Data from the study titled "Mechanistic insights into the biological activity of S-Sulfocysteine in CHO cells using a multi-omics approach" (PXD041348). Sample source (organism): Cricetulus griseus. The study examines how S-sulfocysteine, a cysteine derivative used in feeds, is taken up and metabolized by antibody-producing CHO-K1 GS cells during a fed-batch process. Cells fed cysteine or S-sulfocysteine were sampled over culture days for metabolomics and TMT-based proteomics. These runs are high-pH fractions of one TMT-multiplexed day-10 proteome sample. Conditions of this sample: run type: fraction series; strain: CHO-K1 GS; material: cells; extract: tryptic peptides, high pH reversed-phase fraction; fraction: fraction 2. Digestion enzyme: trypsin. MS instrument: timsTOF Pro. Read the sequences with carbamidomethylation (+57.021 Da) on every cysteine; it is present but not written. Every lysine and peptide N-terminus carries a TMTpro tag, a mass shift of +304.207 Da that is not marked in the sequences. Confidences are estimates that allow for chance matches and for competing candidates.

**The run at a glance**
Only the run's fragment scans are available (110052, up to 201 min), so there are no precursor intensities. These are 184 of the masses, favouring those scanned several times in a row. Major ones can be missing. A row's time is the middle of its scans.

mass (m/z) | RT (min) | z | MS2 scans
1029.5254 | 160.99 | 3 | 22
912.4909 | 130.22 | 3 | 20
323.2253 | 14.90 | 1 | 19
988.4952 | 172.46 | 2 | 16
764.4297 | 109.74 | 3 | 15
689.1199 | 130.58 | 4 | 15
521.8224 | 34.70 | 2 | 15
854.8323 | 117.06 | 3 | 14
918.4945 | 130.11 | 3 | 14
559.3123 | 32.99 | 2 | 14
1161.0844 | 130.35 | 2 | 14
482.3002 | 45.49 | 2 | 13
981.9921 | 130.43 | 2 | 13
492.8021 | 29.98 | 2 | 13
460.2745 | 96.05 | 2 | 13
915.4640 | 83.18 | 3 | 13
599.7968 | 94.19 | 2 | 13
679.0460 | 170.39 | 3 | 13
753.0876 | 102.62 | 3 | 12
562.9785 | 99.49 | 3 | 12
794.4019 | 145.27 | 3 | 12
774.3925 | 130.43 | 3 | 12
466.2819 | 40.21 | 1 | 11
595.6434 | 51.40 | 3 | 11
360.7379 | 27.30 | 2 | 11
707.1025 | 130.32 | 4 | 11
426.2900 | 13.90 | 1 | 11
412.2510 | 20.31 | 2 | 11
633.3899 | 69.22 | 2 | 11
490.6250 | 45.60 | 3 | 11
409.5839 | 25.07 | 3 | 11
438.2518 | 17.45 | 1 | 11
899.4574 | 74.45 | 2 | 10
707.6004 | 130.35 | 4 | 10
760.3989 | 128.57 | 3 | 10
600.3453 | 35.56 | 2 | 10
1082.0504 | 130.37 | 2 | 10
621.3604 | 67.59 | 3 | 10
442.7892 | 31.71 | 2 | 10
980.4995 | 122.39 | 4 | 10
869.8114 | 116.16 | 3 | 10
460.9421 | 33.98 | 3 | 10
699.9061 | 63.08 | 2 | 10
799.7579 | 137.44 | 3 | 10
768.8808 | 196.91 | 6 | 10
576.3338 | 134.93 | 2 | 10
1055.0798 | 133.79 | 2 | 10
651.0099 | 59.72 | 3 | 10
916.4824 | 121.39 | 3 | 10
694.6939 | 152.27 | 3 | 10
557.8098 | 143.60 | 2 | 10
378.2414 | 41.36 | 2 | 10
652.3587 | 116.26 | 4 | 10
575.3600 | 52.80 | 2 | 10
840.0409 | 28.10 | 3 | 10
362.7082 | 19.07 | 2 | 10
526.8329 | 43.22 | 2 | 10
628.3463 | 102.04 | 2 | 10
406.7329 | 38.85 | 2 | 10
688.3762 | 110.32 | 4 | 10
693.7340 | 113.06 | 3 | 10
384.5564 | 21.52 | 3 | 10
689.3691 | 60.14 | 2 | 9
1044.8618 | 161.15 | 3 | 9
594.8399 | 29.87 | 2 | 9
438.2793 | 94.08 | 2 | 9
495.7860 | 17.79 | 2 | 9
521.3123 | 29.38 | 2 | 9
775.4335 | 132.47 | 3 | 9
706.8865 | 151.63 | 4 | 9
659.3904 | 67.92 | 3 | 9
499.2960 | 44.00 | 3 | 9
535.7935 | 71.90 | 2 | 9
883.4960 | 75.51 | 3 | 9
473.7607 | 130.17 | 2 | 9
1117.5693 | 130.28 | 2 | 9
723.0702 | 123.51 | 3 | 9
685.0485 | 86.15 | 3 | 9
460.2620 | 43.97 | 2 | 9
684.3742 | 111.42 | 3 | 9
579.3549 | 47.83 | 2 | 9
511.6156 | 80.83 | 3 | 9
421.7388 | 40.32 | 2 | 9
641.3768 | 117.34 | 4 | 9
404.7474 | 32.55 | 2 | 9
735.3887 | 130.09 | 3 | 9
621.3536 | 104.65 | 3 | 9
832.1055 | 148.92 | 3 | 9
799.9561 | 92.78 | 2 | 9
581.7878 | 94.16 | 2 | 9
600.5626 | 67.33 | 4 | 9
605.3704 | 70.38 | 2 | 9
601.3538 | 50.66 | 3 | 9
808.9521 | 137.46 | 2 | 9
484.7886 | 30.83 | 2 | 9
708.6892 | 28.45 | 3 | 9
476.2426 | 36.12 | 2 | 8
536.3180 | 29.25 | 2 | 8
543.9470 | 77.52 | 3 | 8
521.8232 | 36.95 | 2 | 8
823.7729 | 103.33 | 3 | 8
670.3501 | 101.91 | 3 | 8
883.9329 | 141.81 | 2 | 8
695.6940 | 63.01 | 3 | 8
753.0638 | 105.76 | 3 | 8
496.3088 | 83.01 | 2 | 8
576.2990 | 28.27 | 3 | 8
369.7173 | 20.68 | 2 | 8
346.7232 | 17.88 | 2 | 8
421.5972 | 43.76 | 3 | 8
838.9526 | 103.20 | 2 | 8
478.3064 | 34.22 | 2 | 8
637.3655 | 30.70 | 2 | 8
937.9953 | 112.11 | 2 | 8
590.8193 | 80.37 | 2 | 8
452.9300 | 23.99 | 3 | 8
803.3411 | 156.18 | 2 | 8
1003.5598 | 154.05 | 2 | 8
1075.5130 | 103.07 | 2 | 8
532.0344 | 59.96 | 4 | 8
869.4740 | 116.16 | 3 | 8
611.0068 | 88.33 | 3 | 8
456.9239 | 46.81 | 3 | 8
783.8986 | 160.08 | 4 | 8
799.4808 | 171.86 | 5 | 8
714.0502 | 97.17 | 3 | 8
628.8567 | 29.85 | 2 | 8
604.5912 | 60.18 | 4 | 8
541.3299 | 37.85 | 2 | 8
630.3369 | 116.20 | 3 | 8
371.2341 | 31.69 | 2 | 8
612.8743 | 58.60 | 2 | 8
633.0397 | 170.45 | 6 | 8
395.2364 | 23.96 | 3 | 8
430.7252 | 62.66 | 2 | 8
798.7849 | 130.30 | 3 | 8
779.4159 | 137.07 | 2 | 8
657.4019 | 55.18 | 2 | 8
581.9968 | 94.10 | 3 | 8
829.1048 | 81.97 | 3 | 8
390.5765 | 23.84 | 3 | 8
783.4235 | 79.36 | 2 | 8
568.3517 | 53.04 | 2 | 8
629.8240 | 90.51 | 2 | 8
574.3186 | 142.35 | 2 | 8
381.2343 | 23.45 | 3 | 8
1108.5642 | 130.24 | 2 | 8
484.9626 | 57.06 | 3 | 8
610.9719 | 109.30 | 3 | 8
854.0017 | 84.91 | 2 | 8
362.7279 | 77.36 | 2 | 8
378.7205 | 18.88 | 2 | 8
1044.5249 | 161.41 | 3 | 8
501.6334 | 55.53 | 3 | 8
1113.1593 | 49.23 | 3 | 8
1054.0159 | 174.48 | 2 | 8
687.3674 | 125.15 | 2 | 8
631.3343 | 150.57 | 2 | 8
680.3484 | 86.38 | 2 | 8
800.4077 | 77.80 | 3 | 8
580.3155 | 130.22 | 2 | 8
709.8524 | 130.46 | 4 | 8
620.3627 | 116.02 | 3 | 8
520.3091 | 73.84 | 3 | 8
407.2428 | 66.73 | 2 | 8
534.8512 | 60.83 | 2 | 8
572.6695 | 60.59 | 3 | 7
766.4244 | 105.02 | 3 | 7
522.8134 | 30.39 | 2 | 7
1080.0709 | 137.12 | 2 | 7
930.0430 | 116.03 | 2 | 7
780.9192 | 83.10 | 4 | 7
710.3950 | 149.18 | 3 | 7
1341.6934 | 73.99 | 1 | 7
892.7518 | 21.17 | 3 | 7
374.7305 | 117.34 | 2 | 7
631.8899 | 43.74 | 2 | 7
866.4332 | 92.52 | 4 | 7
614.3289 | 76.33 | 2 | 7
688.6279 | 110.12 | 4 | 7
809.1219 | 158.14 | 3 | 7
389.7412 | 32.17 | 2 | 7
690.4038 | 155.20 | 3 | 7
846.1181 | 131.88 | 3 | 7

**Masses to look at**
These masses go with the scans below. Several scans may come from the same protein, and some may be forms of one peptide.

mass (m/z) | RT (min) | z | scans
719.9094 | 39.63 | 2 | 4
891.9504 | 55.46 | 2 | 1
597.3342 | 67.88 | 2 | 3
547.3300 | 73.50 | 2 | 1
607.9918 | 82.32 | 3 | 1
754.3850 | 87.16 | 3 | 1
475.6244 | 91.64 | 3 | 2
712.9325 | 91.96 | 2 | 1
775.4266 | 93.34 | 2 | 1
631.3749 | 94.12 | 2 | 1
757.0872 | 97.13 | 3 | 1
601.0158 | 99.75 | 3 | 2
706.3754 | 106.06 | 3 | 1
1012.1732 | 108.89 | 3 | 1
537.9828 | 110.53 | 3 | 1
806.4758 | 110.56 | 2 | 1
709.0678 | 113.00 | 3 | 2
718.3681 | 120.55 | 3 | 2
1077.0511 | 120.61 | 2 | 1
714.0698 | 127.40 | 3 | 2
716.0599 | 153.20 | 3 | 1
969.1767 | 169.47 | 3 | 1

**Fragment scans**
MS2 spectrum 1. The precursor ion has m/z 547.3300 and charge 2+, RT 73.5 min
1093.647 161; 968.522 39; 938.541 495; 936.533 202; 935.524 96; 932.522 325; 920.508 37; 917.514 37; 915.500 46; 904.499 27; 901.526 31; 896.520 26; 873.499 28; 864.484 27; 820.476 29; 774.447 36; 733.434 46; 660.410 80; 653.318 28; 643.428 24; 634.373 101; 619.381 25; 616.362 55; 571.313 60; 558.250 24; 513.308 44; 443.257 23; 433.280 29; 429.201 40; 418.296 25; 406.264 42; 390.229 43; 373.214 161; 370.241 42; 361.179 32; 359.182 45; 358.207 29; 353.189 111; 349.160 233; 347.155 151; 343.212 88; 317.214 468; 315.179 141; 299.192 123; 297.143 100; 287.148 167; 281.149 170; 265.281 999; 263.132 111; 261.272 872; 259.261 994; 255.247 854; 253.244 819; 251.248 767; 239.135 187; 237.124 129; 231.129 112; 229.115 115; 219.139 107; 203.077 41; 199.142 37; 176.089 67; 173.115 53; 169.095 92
Sequences that fit:
- ELSVSVR (prob. 0.50)
From: Utrophin (Utrn, A0A8C2MXZ2), if the peptide is right
Labelled peaks:
343.212 y3-H2O
406.264 a1
443.257 y4-NH3
616.362 b3-H2O
634.373 b3
660.410 y6
733.434 b4
820.476 b5
901.526 b6-H2O
1093.647 parent

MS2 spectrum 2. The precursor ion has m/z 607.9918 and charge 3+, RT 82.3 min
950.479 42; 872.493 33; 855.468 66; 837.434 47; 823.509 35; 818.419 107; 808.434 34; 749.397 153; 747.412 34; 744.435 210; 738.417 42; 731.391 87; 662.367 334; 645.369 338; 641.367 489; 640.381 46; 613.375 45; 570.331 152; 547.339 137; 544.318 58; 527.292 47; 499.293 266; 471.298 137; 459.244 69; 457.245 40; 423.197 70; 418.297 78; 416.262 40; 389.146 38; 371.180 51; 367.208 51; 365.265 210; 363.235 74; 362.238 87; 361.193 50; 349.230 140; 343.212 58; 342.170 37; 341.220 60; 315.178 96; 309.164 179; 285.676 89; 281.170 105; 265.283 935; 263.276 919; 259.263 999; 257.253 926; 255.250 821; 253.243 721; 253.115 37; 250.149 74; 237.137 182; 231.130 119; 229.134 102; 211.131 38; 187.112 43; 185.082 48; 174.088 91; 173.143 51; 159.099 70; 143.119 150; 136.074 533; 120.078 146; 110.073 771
Sequences that fit:
- LEDSSNQVTQAVAR (prob. 0.90)
From: Utrophin (Utrn, A0A8C2MXZ2)
Labelled peaks:
416.262 y4
418.297 b1
527.292 y5-NH3
544.318 y5
547.339 b2
645.369 y6
662.367 b3
731.391 b4-H2O
744.435 y7
749.397 b4
818.419 b5-H2O
855.468 y8-NH3
872.493 y8
950.479 b6

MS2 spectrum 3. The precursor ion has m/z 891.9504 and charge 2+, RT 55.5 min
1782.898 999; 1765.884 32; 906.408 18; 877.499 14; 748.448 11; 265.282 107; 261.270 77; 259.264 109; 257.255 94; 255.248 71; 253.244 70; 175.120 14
Sequences that fit:
- TLTQEPCSASQTR (prob. 0.90)
From: Utrophin (Utrn, A0A8C2MXZ2)
Labelled peaks:
175.120 y1
748.448 b4
877.499 b5
906.408 y8
1782.898 parent

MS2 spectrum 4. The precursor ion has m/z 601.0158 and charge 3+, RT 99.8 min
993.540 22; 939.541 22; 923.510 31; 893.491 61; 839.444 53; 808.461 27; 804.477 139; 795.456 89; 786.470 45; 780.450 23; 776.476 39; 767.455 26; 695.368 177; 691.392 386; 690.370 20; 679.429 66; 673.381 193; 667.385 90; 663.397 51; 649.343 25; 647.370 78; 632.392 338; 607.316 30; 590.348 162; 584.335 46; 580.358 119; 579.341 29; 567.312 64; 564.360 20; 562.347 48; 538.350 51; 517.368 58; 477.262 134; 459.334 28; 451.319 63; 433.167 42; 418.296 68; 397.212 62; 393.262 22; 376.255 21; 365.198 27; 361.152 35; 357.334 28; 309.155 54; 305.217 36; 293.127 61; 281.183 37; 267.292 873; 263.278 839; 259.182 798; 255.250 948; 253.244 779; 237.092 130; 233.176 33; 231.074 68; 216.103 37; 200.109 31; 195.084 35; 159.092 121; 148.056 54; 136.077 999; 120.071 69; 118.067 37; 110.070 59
Sequences that fit:
- LVDYQAQVEK (prob. 0.99)
From: Utrophin (Utrn, A0A8C2MXZ2)
Labelled peaks:
136.077 immonium Y
418.296 b1
451.319 y1
517.368 b2
562.347 y2-H2O
580.358 y2
632.392 b3
679.429 y3
767.455 a4
795.456 b4
923.510 b5

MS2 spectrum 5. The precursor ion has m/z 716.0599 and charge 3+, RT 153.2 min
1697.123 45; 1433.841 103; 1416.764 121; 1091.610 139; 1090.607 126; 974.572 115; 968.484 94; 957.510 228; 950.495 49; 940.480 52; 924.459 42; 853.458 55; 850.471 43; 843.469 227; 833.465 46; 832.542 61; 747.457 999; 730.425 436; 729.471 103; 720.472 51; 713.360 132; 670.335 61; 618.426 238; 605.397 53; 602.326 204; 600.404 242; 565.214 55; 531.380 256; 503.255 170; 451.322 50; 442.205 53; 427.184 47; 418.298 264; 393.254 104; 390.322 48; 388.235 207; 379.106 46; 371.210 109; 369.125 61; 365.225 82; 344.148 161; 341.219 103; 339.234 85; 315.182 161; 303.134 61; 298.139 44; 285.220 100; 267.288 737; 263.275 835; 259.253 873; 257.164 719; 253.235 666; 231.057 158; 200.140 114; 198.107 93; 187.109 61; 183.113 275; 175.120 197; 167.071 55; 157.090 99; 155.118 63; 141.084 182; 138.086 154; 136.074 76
Sequences that fit:
- LLSELDDVNLQVDNVR (prob. 0.99)
From: Utrophin (Utrn, A0A8C2MXZ2)
Labelled peaks:
175.120 y1
257.164 y2-NH3
341.219 internal LQV
344.148 internal LDD
371.210 y3-NH3
388.235 y3
418.298 b1
503.255 y4
531.380 b2
600.404 b3-H2O
602.326 y5
618.426 b3
713.360 y6-NH3
747.457 b4
843.469 y7
940.480 y8-NH3
957.510 y8
1090.607 b7
1091.610 b7 iso1
1416.764 b10

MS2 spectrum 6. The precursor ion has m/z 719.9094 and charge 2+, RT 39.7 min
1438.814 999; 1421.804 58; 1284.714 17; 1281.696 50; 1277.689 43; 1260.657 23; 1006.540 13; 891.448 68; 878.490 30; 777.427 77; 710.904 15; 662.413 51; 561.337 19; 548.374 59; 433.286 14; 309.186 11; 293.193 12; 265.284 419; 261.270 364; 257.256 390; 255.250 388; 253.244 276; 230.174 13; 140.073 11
Sequences that fit:
- QQTDNPK (prob. 0.90)
From: Utrophin (Utrn, A0A8C2MXZ2)
Labelled peaks:
548.374 y2
561.337 b2
662.413 y3
710.904 parent-H2O(2+)
878.490 y5
891.448 b5
1006.540 y6
1438.814 parent

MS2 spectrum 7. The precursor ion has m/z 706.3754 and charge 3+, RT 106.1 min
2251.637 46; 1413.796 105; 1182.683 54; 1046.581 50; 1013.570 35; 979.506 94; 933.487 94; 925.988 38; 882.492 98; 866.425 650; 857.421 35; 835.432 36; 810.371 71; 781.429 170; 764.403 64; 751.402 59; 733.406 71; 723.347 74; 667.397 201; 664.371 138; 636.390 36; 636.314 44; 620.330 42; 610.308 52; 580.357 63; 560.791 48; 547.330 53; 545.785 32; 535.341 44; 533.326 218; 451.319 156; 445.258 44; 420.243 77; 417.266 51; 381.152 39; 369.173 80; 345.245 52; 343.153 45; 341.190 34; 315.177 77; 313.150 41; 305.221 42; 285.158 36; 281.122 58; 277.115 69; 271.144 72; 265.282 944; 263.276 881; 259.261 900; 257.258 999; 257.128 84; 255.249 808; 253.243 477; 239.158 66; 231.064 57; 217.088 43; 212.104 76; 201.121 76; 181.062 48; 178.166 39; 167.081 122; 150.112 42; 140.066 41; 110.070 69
Sequences that fit:
- DIMSDLQQTNSEK (prob. 0.99)
From: Utrophin (Utrn, A0A8C2MXZ2)
Labelled peaks:
420.243 b1
451.319 y1
533.326 b2
560.791 y7-H2O(2+)
580.357 y2
664.371 b3
667.397 y3
751.402 b4
764.403 y4-NH3
781.429 y4
866.425 b5
882.492 y5
979.506 b6

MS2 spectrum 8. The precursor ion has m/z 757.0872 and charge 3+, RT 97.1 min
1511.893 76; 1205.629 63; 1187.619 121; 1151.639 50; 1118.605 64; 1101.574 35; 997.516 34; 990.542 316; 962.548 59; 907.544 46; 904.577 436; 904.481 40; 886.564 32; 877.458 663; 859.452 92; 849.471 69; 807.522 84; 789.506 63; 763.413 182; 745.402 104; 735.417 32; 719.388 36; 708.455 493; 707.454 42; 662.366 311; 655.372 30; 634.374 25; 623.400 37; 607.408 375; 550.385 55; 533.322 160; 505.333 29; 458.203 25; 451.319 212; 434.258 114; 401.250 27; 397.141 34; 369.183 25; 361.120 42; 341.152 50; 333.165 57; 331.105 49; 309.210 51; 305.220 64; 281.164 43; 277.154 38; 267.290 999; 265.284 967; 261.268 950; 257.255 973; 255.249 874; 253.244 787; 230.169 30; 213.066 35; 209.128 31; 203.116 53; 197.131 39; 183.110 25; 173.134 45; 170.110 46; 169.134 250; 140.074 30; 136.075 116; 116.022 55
Sequences that fit:
- EVETNLQSCPVTGVK (prob. 0.99)
From: Utrophin (Utrn, A0A8C2MXZ2)
Labelled peaks:
434.258 b1
451.319 y1
458.203 internal CPVT
505.333 a2
533.322 b2
550.385 y2
607.408 y3
634.374 a3
662.366 b3
708.455 y4
735.417 a4
745.402 b4-H2O
763.413 b4
789.506 y5-H2O
807.522 y5
859.452 b5-H2O
877.458 b5
886.564 y6-H2O
904.577 y6
962.548 a6
990.542 b6
1101.574 b7-NH3
1118.605 b7
1151.639 y8
1187.619 b8-H2O
1205.629 b8

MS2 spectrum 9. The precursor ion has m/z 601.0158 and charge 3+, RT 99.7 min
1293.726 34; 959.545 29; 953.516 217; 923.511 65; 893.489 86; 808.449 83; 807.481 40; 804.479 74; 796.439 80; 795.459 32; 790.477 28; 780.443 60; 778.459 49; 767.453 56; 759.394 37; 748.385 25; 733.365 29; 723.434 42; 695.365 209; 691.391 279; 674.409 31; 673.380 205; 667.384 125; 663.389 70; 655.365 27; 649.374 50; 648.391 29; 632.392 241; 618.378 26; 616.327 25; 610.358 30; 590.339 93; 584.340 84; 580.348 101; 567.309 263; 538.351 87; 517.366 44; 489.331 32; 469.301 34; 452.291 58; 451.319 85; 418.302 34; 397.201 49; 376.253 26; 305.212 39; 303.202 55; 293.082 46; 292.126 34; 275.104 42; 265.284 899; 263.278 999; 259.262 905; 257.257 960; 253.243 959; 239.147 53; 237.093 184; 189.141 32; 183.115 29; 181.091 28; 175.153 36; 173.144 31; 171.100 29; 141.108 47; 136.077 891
The same precursor as scan 4 and at about the same time. Recurring here: that scan's b1, b2, b3, b4, b5 and y1.
Sequences that fit:
- LVDYQAQVEK (prob. 0.98)
From: Utrophin (Utrn, A0A8C2MXZ2)
Labelled peaks:
136.077 immonium Y
305.212 cleaved tag
418.302 b1
451.319 y1
517.366 b2
632.392 b3
790.477 y4-NH3
795.459 b4
807.481 y4
923.511 b5

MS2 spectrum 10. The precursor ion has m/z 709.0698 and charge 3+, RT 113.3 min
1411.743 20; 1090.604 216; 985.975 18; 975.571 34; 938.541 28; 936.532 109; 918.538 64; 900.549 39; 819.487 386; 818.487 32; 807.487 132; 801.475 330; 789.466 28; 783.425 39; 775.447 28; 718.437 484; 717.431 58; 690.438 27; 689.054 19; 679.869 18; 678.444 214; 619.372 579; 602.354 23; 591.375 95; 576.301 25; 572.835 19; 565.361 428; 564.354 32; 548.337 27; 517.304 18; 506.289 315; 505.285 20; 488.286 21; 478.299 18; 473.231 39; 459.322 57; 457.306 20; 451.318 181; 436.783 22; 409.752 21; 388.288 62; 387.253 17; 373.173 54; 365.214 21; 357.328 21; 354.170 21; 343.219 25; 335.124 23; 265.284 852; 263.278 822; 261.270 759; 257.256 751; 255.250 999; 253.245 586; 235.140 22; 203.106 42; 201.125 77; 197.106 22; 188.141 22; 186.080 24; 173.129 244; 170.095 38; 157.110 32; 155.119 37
Sequences that fit:
- SNIVTVGDVEEINK (prob. 0.99)
From: Utrophin (Utrn, A0A8C2MXZ2)
Labelled peaks:
373.173 internal TVGD
451.318 y1
506.289 b2
548.337 y2-NH3
565.361 y2
591.375 a3
619.372 b3
678.444 y3
718.437 b4
801.475 b5-H2O
807.487 y4
819.487 b5
900.549 b6-H2O
936.532 y5
975.571 b7
1090.604 b8

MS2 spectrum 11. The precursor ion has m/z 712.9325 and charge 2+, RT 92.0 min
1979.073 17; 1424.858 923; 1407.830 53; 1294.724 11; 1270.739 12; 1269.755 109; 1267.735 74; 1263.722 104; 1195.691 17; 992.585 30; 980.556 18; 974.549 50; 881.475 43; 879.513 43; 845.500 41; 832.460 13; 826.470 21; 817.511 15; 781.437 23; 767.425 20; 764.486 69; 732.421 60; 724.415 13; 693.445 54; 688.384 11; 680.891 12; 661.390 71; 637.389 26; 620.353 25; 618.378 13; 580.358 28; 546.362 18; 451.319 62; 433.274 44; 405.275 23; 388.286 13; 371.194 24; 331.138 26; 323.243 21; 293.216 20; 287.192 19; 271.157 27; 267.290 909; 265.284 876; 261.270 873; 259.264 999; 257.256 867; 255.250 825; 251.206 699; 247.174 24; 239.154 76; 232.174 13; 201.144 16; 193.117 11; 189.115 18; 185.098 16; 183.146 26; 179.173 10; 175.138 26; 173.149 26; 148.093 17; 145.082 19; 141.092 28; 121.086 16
Sequences that fit:
- QLDALEK (prob. 0.85)
From: Utrophin (Utrn, A0A8C2MXZ2)
Labelled peaks:
405.275 a1
433.274 b1
451.319 y1
546.362 b2
580.358 y2
661.390 b3
693.445 y3
732.421 b4
764.486 y4
817.511 a5
845.500 b5
879.513 y5
974.549 b6
992.585 y6
1424.858 parent

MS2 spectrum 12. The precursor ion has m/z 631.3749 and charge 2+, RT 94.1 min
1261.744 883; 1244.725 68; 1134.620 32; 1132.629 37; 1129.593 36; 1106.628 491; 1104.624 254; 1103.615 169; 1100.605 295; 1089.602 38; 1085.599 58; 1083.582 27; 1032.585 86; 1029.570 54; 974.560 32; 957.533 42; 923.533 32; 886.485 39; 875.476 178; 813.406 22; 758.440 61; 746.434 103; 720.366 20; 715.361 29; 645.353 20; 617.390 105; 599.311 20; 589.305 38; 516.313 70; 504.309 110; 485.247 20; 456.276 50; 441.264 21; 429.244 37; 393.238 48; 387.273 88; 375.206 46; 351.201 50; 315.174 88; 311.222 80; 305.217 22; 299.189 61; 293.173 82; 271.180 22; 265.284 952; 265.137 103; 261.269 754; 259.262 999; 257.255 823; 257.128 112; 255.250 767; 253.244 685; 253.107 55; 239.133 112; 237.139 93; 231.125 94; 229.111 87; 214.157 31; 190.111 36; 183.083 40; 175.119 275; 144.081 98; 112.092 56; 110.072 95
Sequences that fit:
- AQIEEVLR (prob. 0.90)
From: Utrophin (Utrn, A0A8C2MXZ2)
Labelled peaks:
175.119 y1
271.180 y2-NH3
387.273 y3
504.309 b2
516.313 y4
617.390 b3
645.353 y5
746.434 b4
758.440 y6
875.476 b5
886.485 y7
957.533 b6-NH3
974.560 b6
1261.744 parent

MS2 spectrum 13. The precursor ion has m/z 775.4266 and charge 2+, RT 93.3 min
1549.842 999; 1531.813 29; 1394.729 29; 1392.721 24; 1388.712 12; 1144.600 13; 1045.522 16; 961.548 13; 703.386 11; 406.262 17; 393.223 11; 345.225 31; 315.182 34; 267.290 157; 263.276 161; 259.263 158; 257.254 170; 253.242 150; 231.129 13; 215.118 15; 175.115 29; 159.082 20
Sequences that fit:
- TVSQQLEDLGR (prob. 0.90)
From: Utrophin (Utrn, A0A8C2MXZ2)
Labelled peaks:
215.118 y2-NH3
345.225 y3
406.262 b1
703.386 b4-NH3
961.548 b6
1045.522 y9
1144.600 y10
1549.842 parent

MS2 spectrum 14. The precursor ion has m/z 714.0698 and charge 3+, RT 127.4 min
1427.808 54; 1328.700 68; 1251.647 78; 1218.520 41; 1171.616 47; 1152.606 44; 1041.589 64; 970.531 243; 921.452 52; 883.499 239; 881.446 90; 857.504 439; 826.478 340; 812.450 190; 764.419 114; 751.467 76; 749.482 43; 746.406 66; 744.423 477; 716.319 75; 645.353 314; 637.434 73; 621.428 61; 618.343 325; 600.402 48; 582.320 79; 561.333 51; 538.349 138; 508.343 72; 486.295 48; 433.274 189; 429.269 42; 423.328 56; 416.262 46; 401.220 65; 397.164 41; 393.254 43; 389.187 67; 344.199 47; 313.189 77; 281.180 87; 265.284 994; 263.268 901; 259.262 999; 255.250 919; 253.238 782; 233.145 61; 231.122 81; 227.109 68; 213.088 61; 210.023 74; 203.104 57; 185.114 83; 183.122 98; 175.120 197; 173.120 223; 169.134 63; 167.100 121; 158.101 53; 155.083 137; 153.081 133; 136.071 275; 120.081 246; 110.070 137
Sequences that fit:
- QPDVILEASGPEAIQIR (prob. 0.99)
From: Utrophin (Utrn, A0A8C2MXZ2)
Labelled peaks:
175.120 y1
313.189 internal AIQ
416.262 y3
433.274 b1
645.353 b3
744.423 b4
826.478 y7
857.504 b5
883.499 y8
970.531 y9
1152.606 y11-H2O

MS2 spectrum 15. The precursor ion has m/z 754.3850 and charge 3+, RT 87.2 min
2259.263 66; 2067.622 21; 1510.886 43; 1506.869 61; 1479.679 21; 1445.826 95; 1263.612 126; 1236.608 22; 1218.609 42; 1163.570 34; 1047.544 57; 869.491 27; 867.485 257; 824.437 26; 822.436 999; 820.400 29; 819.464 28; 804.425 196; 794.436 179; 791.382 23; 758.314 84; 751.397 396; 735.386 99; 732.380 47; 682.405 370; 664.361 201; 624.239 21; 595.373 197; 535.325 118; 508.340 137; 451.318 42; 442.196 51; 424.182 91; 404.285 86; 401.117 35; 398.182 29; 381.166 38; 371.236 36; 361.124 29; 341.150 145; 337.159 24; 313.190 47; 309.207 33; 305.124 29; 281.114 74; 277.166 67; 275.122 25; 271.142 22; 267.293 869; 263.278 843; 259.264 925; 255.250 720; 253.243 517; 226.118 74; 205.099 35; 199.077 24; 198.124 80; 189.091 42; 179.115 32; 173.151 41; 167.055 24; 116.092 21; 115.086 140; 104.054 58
Sequences that fit:
- VMESAPQDTMNASSGK (prob. 0.99)
From: Protein WWC3 isoform X3 (Wwc3, A0A8C2MDA7)
Labelled peaks:
104.054 immonium M
404.285 b1
442.196 internal PQDT
451.318 y1
508.340 y2
535.325 b2
595.373 y3
664.361 b3
682.405 y4
751.397 b4
794.436 a5
804.425 b5-H2O
822.436 b5
867.485 y6
1047.544 b7
1263.612 b9

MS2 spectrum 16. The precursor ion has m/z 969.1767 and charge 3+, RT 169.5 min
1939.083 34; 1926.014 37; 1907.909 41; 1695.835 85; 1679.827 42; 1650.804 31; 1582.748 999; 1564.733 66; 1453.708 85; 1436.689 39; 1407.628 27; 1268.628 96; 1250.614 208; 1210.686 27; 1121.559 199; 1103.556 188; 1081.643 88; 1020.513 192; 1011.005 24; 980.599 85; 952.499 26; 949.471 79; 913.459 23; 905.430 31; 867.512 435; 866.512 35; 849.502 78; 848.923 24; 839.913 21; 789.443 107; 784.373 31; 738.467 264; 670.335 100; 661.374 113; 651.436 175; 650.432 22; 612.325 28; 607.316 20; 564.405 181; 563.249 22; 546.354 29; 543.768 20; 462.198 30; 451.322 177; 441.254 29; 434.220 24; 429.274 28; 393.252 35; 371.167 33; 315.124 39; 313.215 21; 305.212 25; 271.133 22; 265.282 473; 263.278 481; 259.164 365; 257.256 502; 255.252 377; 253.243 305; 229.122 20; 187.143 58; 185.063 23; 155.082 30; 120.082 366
Sequences that fit:
- QLDQCATFANEIETIESSLK (prob. 0.99)
From: Utrophin (Utrn, A0A8C2MXZ2)
Labelled peaks:
120.082 immonium F
305.212 cleaved tag
451.322 y1
462.198 internal FANE
546.354 b2
564.405 y2
651.436 y3
738.467 y4
789.443 b4
849.502 y5-H2O
867.512 y5
949.471 b5
980.599 y6
1020.513 b6
1081.643 y7
1103.556 b7-H2O
1121.559 b7
1210.686 y8
1250.614 b8-H2O
1268.628 b8
1436.689 b10-NH3
1453.708 b10
1564.733 b11-H2O
1582.748 b11
1695.835 b12
1907.909 b14-H2O

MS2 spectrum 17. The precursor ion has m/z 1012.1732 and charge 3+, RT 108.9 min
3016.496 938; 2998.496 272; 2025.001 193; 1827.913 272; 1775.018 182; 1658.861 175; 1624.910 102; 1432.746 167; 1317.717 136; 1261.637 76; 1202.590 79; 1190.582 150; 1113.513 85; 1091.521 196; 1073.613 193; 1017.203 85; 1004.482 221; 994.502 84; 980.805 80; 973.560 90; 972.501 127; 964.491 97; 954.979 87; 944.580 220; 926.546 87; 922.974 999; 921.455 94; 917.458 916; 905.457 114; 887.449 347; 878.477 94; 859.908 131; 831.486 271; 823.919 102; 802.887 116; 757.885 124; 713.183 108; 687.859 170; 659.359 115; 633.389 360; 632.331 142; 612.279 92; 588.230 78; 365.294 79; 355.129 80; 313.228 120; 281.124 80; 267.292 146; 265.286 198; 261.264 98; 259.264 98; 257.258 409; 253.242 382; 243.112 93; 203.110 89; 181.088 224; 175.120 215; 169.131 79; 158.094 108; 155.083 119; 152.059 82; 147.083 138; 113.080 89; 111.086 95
Sequences that fit:
- SQLPTLEQDGGTQNAVSSPGMSQELR (prob. 0.99)
From: Transcriptional coactivator YAP1 (Yap1, A0A9J7FXZ8)
Labelled peaks:
158.094 y1-NH3
175.120 y1
632.331 y5
633.389 b3
802.887 y15(2+)
831.486 b5
859.908 y17(2+)
917.458 y8
926.546 b6-H2O
944.580 b6
1004.482 y9
1073.613 b7
1091.521 y10
1190.582 y11
1261.637 y12
1827.913 b15-NH3

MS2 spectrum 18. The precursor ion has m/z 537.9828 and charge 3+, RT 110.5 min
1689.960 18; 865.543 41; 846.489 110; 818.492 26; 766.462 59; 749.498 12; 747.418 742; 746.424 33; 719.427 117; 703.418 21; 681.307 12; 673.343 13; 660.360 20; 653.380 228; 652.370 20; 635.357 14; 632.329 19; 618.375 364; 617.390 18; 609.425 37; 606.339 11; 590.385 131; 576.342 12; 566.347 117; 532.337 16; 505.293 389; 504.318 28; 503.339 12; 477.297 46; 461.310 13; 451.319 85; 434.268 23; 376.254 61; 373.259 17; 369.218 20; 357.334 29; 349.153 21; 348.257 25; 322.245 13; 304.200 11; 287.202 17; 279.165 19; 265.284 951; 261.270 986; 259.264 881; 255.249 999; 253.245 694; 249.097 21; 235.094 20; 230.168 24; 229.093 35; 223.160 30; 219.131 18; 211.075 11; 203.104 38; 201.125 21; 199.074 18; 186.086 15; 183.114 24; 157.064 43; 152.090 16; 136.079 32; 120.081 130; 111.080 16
Sequences that fit:
- AELEVLSDK (prob. 0.99)
From: Utrophin (Utrn, A0A8C2MXZ2)
Labelled peaks:
348.257 a1
376.254 b1
451.319 y1
477.297 a2
505.293 b2
566.347 y2
590.385 a3
618.375 b3
653.380 y3
719.427 a4
747.418 b4
766.462 y4
818.492 a5
846.489 b5

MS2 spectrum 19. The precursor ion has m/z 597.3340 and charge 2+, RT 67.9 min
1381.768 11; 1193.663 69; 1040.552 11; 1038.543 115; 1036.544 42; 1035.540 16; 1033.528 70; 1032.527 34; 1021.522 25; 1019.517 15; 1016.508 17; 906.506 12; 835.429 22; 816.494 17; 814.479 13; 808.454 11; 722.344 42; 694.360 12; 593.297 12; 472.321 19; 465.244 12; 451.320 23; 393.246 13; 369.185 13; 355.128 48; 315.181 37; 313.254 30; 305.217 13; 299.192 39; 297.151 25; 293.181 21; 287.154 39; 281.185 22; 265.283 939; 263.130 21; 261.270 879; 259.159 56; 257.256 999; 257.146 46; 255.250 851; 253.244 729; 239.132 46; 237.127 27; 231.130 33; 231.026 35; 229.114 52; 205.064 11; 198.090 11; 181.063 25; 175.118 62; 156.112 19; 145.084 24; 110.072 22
Sequences that fit:
- CQELALR (prob. 0.90)
From: Transcriptional coactivator YAP1 (Yap1, A0A9J7FXZ8)
Labelled peaks:
175.118 y1
465.244 b1
472.321 y4
593.297 b2
722.344 b3
835.429 b4
1193.663 parent

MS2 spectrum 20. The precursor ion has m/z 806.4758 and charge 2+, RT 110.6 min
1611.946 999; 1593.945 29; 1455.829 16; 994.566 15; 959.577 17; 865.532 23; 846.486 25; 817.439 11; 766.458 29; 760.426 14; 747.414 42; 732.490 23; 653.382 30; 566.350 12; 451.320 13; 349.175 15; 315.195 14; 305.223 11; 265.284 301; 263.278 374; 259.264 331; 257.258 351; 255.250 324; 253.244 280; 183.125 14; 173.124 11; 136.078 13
The same neutral mass as scan 18, in a different charge state and at about the same time. The peaks in common include that scan's b4, b5, y1, y2, y3 and y4.
Sequences that fit:
- AELEVLSDK (prob. 0.90)
From: Utrophin (Utrn, A0A8C2MXZ2)
Labelled peaks:
451.320 y1
566.350 y2
653.382 y3
747.414 b4
766.458 y4
846.486 b5
865.532 y5
959.577 b6
994.566 y6
1611.946 parent

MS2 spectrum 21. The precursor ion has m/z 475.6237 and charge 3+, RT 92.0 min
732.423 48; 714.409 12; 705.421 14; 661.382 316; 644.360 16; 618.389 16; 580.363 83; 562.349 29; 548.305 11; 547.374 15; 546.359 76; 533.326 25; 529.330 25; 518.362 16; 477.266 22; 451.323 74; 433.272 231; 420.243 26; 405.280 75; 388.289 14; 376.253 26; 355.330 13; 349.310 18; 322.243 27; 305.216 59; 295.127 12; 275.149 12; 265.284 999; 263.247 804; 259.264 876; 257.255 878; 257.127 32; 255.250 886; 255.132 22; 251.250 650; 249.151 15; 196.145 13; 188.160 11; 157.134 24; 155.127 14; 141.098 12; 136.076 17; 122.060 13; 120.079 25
Same neutral mass as scan 11, at another charge and at about the same time. The peaks in common include that scan's b1, b2, b3, b4, y1 and y2.
Sequences that fit:
- QLDALEK (prob. 0.95)
From: Utrophin (Utrn, A0A8C2MXZ2)
Labelled peaks:
305.216 cleaved tag
405.280 a1
433.272 b1
451.323 y1
518.362 a2
529.330 b2-NH3
546.359 b2
562.349 y2-H2O
580.363 y2
644.360 b3-NH3
661.382 b3
714.409 b4-H2O
732.423 b4

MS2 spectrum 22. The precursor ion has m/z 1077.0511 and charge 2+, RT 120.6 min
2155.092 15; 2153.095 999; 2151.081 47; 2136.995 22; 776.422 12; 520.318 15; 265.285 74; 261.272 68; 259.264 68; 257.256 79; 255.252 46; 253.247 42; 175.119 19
Sequences that fit:
- SQPSAPGFVQQGFDDLR (prob. 0.60)
From: Utrophin (Utrn, A0A8C2MXZ2), if the peptide is right
Labelled peaks:
175.119 y1
2153.095 parent

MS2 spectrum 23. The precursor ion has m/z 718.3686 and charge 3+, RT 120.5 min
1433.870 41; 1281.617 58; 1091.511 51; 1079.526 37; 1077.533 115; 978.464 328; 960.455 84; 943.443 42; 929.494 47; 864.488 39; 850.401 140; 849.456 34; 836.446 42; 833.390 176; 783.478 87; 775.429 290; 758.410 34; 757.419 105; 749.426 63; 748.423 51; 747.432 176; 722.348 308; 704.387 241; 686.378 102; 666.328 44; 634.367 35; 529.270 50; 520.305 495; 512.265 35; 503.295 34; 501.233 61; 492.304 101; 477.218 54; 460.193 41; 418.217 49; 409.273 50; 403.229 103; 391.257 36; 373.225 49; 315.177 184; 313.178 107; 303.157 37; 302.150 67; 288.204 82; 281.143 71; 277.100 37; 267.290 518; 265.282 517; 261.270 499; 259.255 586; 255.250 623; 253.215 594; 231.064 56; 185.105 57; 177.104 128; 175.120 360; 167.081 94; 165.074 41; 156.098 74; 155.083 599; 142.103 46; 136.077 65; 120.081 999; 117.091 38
Sequences that fit:
- SQPSAPGFVQQGFDDLR (prob. 0.99)
From: Utrophin (Utrn, A0A8C2MXZ2)
Labelled peaks:
120.081 immonium F
155.083 internal PG
175.120 y1
288.204 y2
302.150 internal PGF
403.229 y3
492.304 a2
501.233 y4-NH3
520.305 b2
686.378 b4-H2O
704.387 b4
722.348 y6
747.432 a5
757.419 b5-H2O
758.410 b5-NH3
775.429 b5
833.390 y7-NH3
850.401 y7
929.494 b7
960.455 y8-H2O
978.464 y8
1077.533 y9
1281.617 y11

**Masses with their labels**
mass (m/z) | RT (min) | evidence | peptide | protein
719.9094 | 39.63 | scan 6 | QQTDNPK | Utrn
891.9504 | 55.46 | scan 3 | TLTQEPCSASQTR | Utrn
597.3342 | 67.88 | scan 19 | CQELALR | Yap1
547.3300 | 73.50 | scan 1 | ELSVSVR (uncertain) | Utrn, if the peptide is right
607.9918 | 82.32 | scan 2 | LEDSSNQVTQAVAR | Utrn
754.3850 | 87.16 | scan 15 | VMESAPQDTMNASSGK | Wwc3
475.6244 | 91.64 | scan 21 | QLDALEK | Utrn
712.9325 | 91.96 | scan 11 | QLDALEK | Utrn
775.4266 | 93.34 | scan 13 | TVSQQLEDLGR | Utrn
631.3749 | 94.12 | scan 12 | AQIEEVLR | Utrn
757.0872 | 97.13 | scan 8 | EVETNLQSCPVTGVK | Utrn
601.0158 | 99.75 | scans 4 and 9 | LVDYQAQVEK | Utrn
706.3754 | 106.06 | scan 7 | DIMSDLQQTNSEK | Utrn
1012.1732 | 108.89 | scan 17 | SQLPTLEQDGGTQNAVSSPGMSQELR | Yap1
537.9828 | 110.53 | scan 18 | AELEVLSDK | Utrn
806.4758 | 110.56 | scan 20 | AELEVLSDK | Utrn
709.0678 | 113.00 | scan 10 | SNIVTVGDVEEINK | Utrn
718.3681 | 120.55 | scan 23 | SQPSAPGFVQQGFDDLR | Utrn
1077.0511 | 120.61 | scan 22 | SQPSAPGFVQQGFDDLR (uncertain) | Utrn, if the peptide is right
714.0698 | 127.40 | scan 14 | QPDVILEASGPEAIQIR | Utrn
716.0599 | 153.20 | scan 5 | LLSELDDVNLQVDNVR | Utrn
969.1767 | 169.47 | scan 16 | QLDQCATFANEIETIESSLK | Utrn

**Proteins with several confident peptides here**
- Scans 2, 3, 4, 5, 6, 7, 8, 9, 10, 11, 12, 13, 14, 16, 18, 20, 21 and 23: 15 peptides of Utrophin (Utrn, A0A8C2MXZ2). These scans cover residues 142-154, 628-641, 782-792, 806-812, 867-883, 1055-1074, 1078-1092, 1099-1108, 1506-1512, 1693-1708, 1808-1815, 1932-1948, 2143-2151, 2185-2197 and 2249-2262 of its 3430 residues. Scans 1 and 22 may belong here too.
- Scans 17 and 19: 2 peptides of Transcriptional coactivator YAP1 (Yap1, A0A9J7FXZ8). These scans cover residues 333-365 of its 494 residues.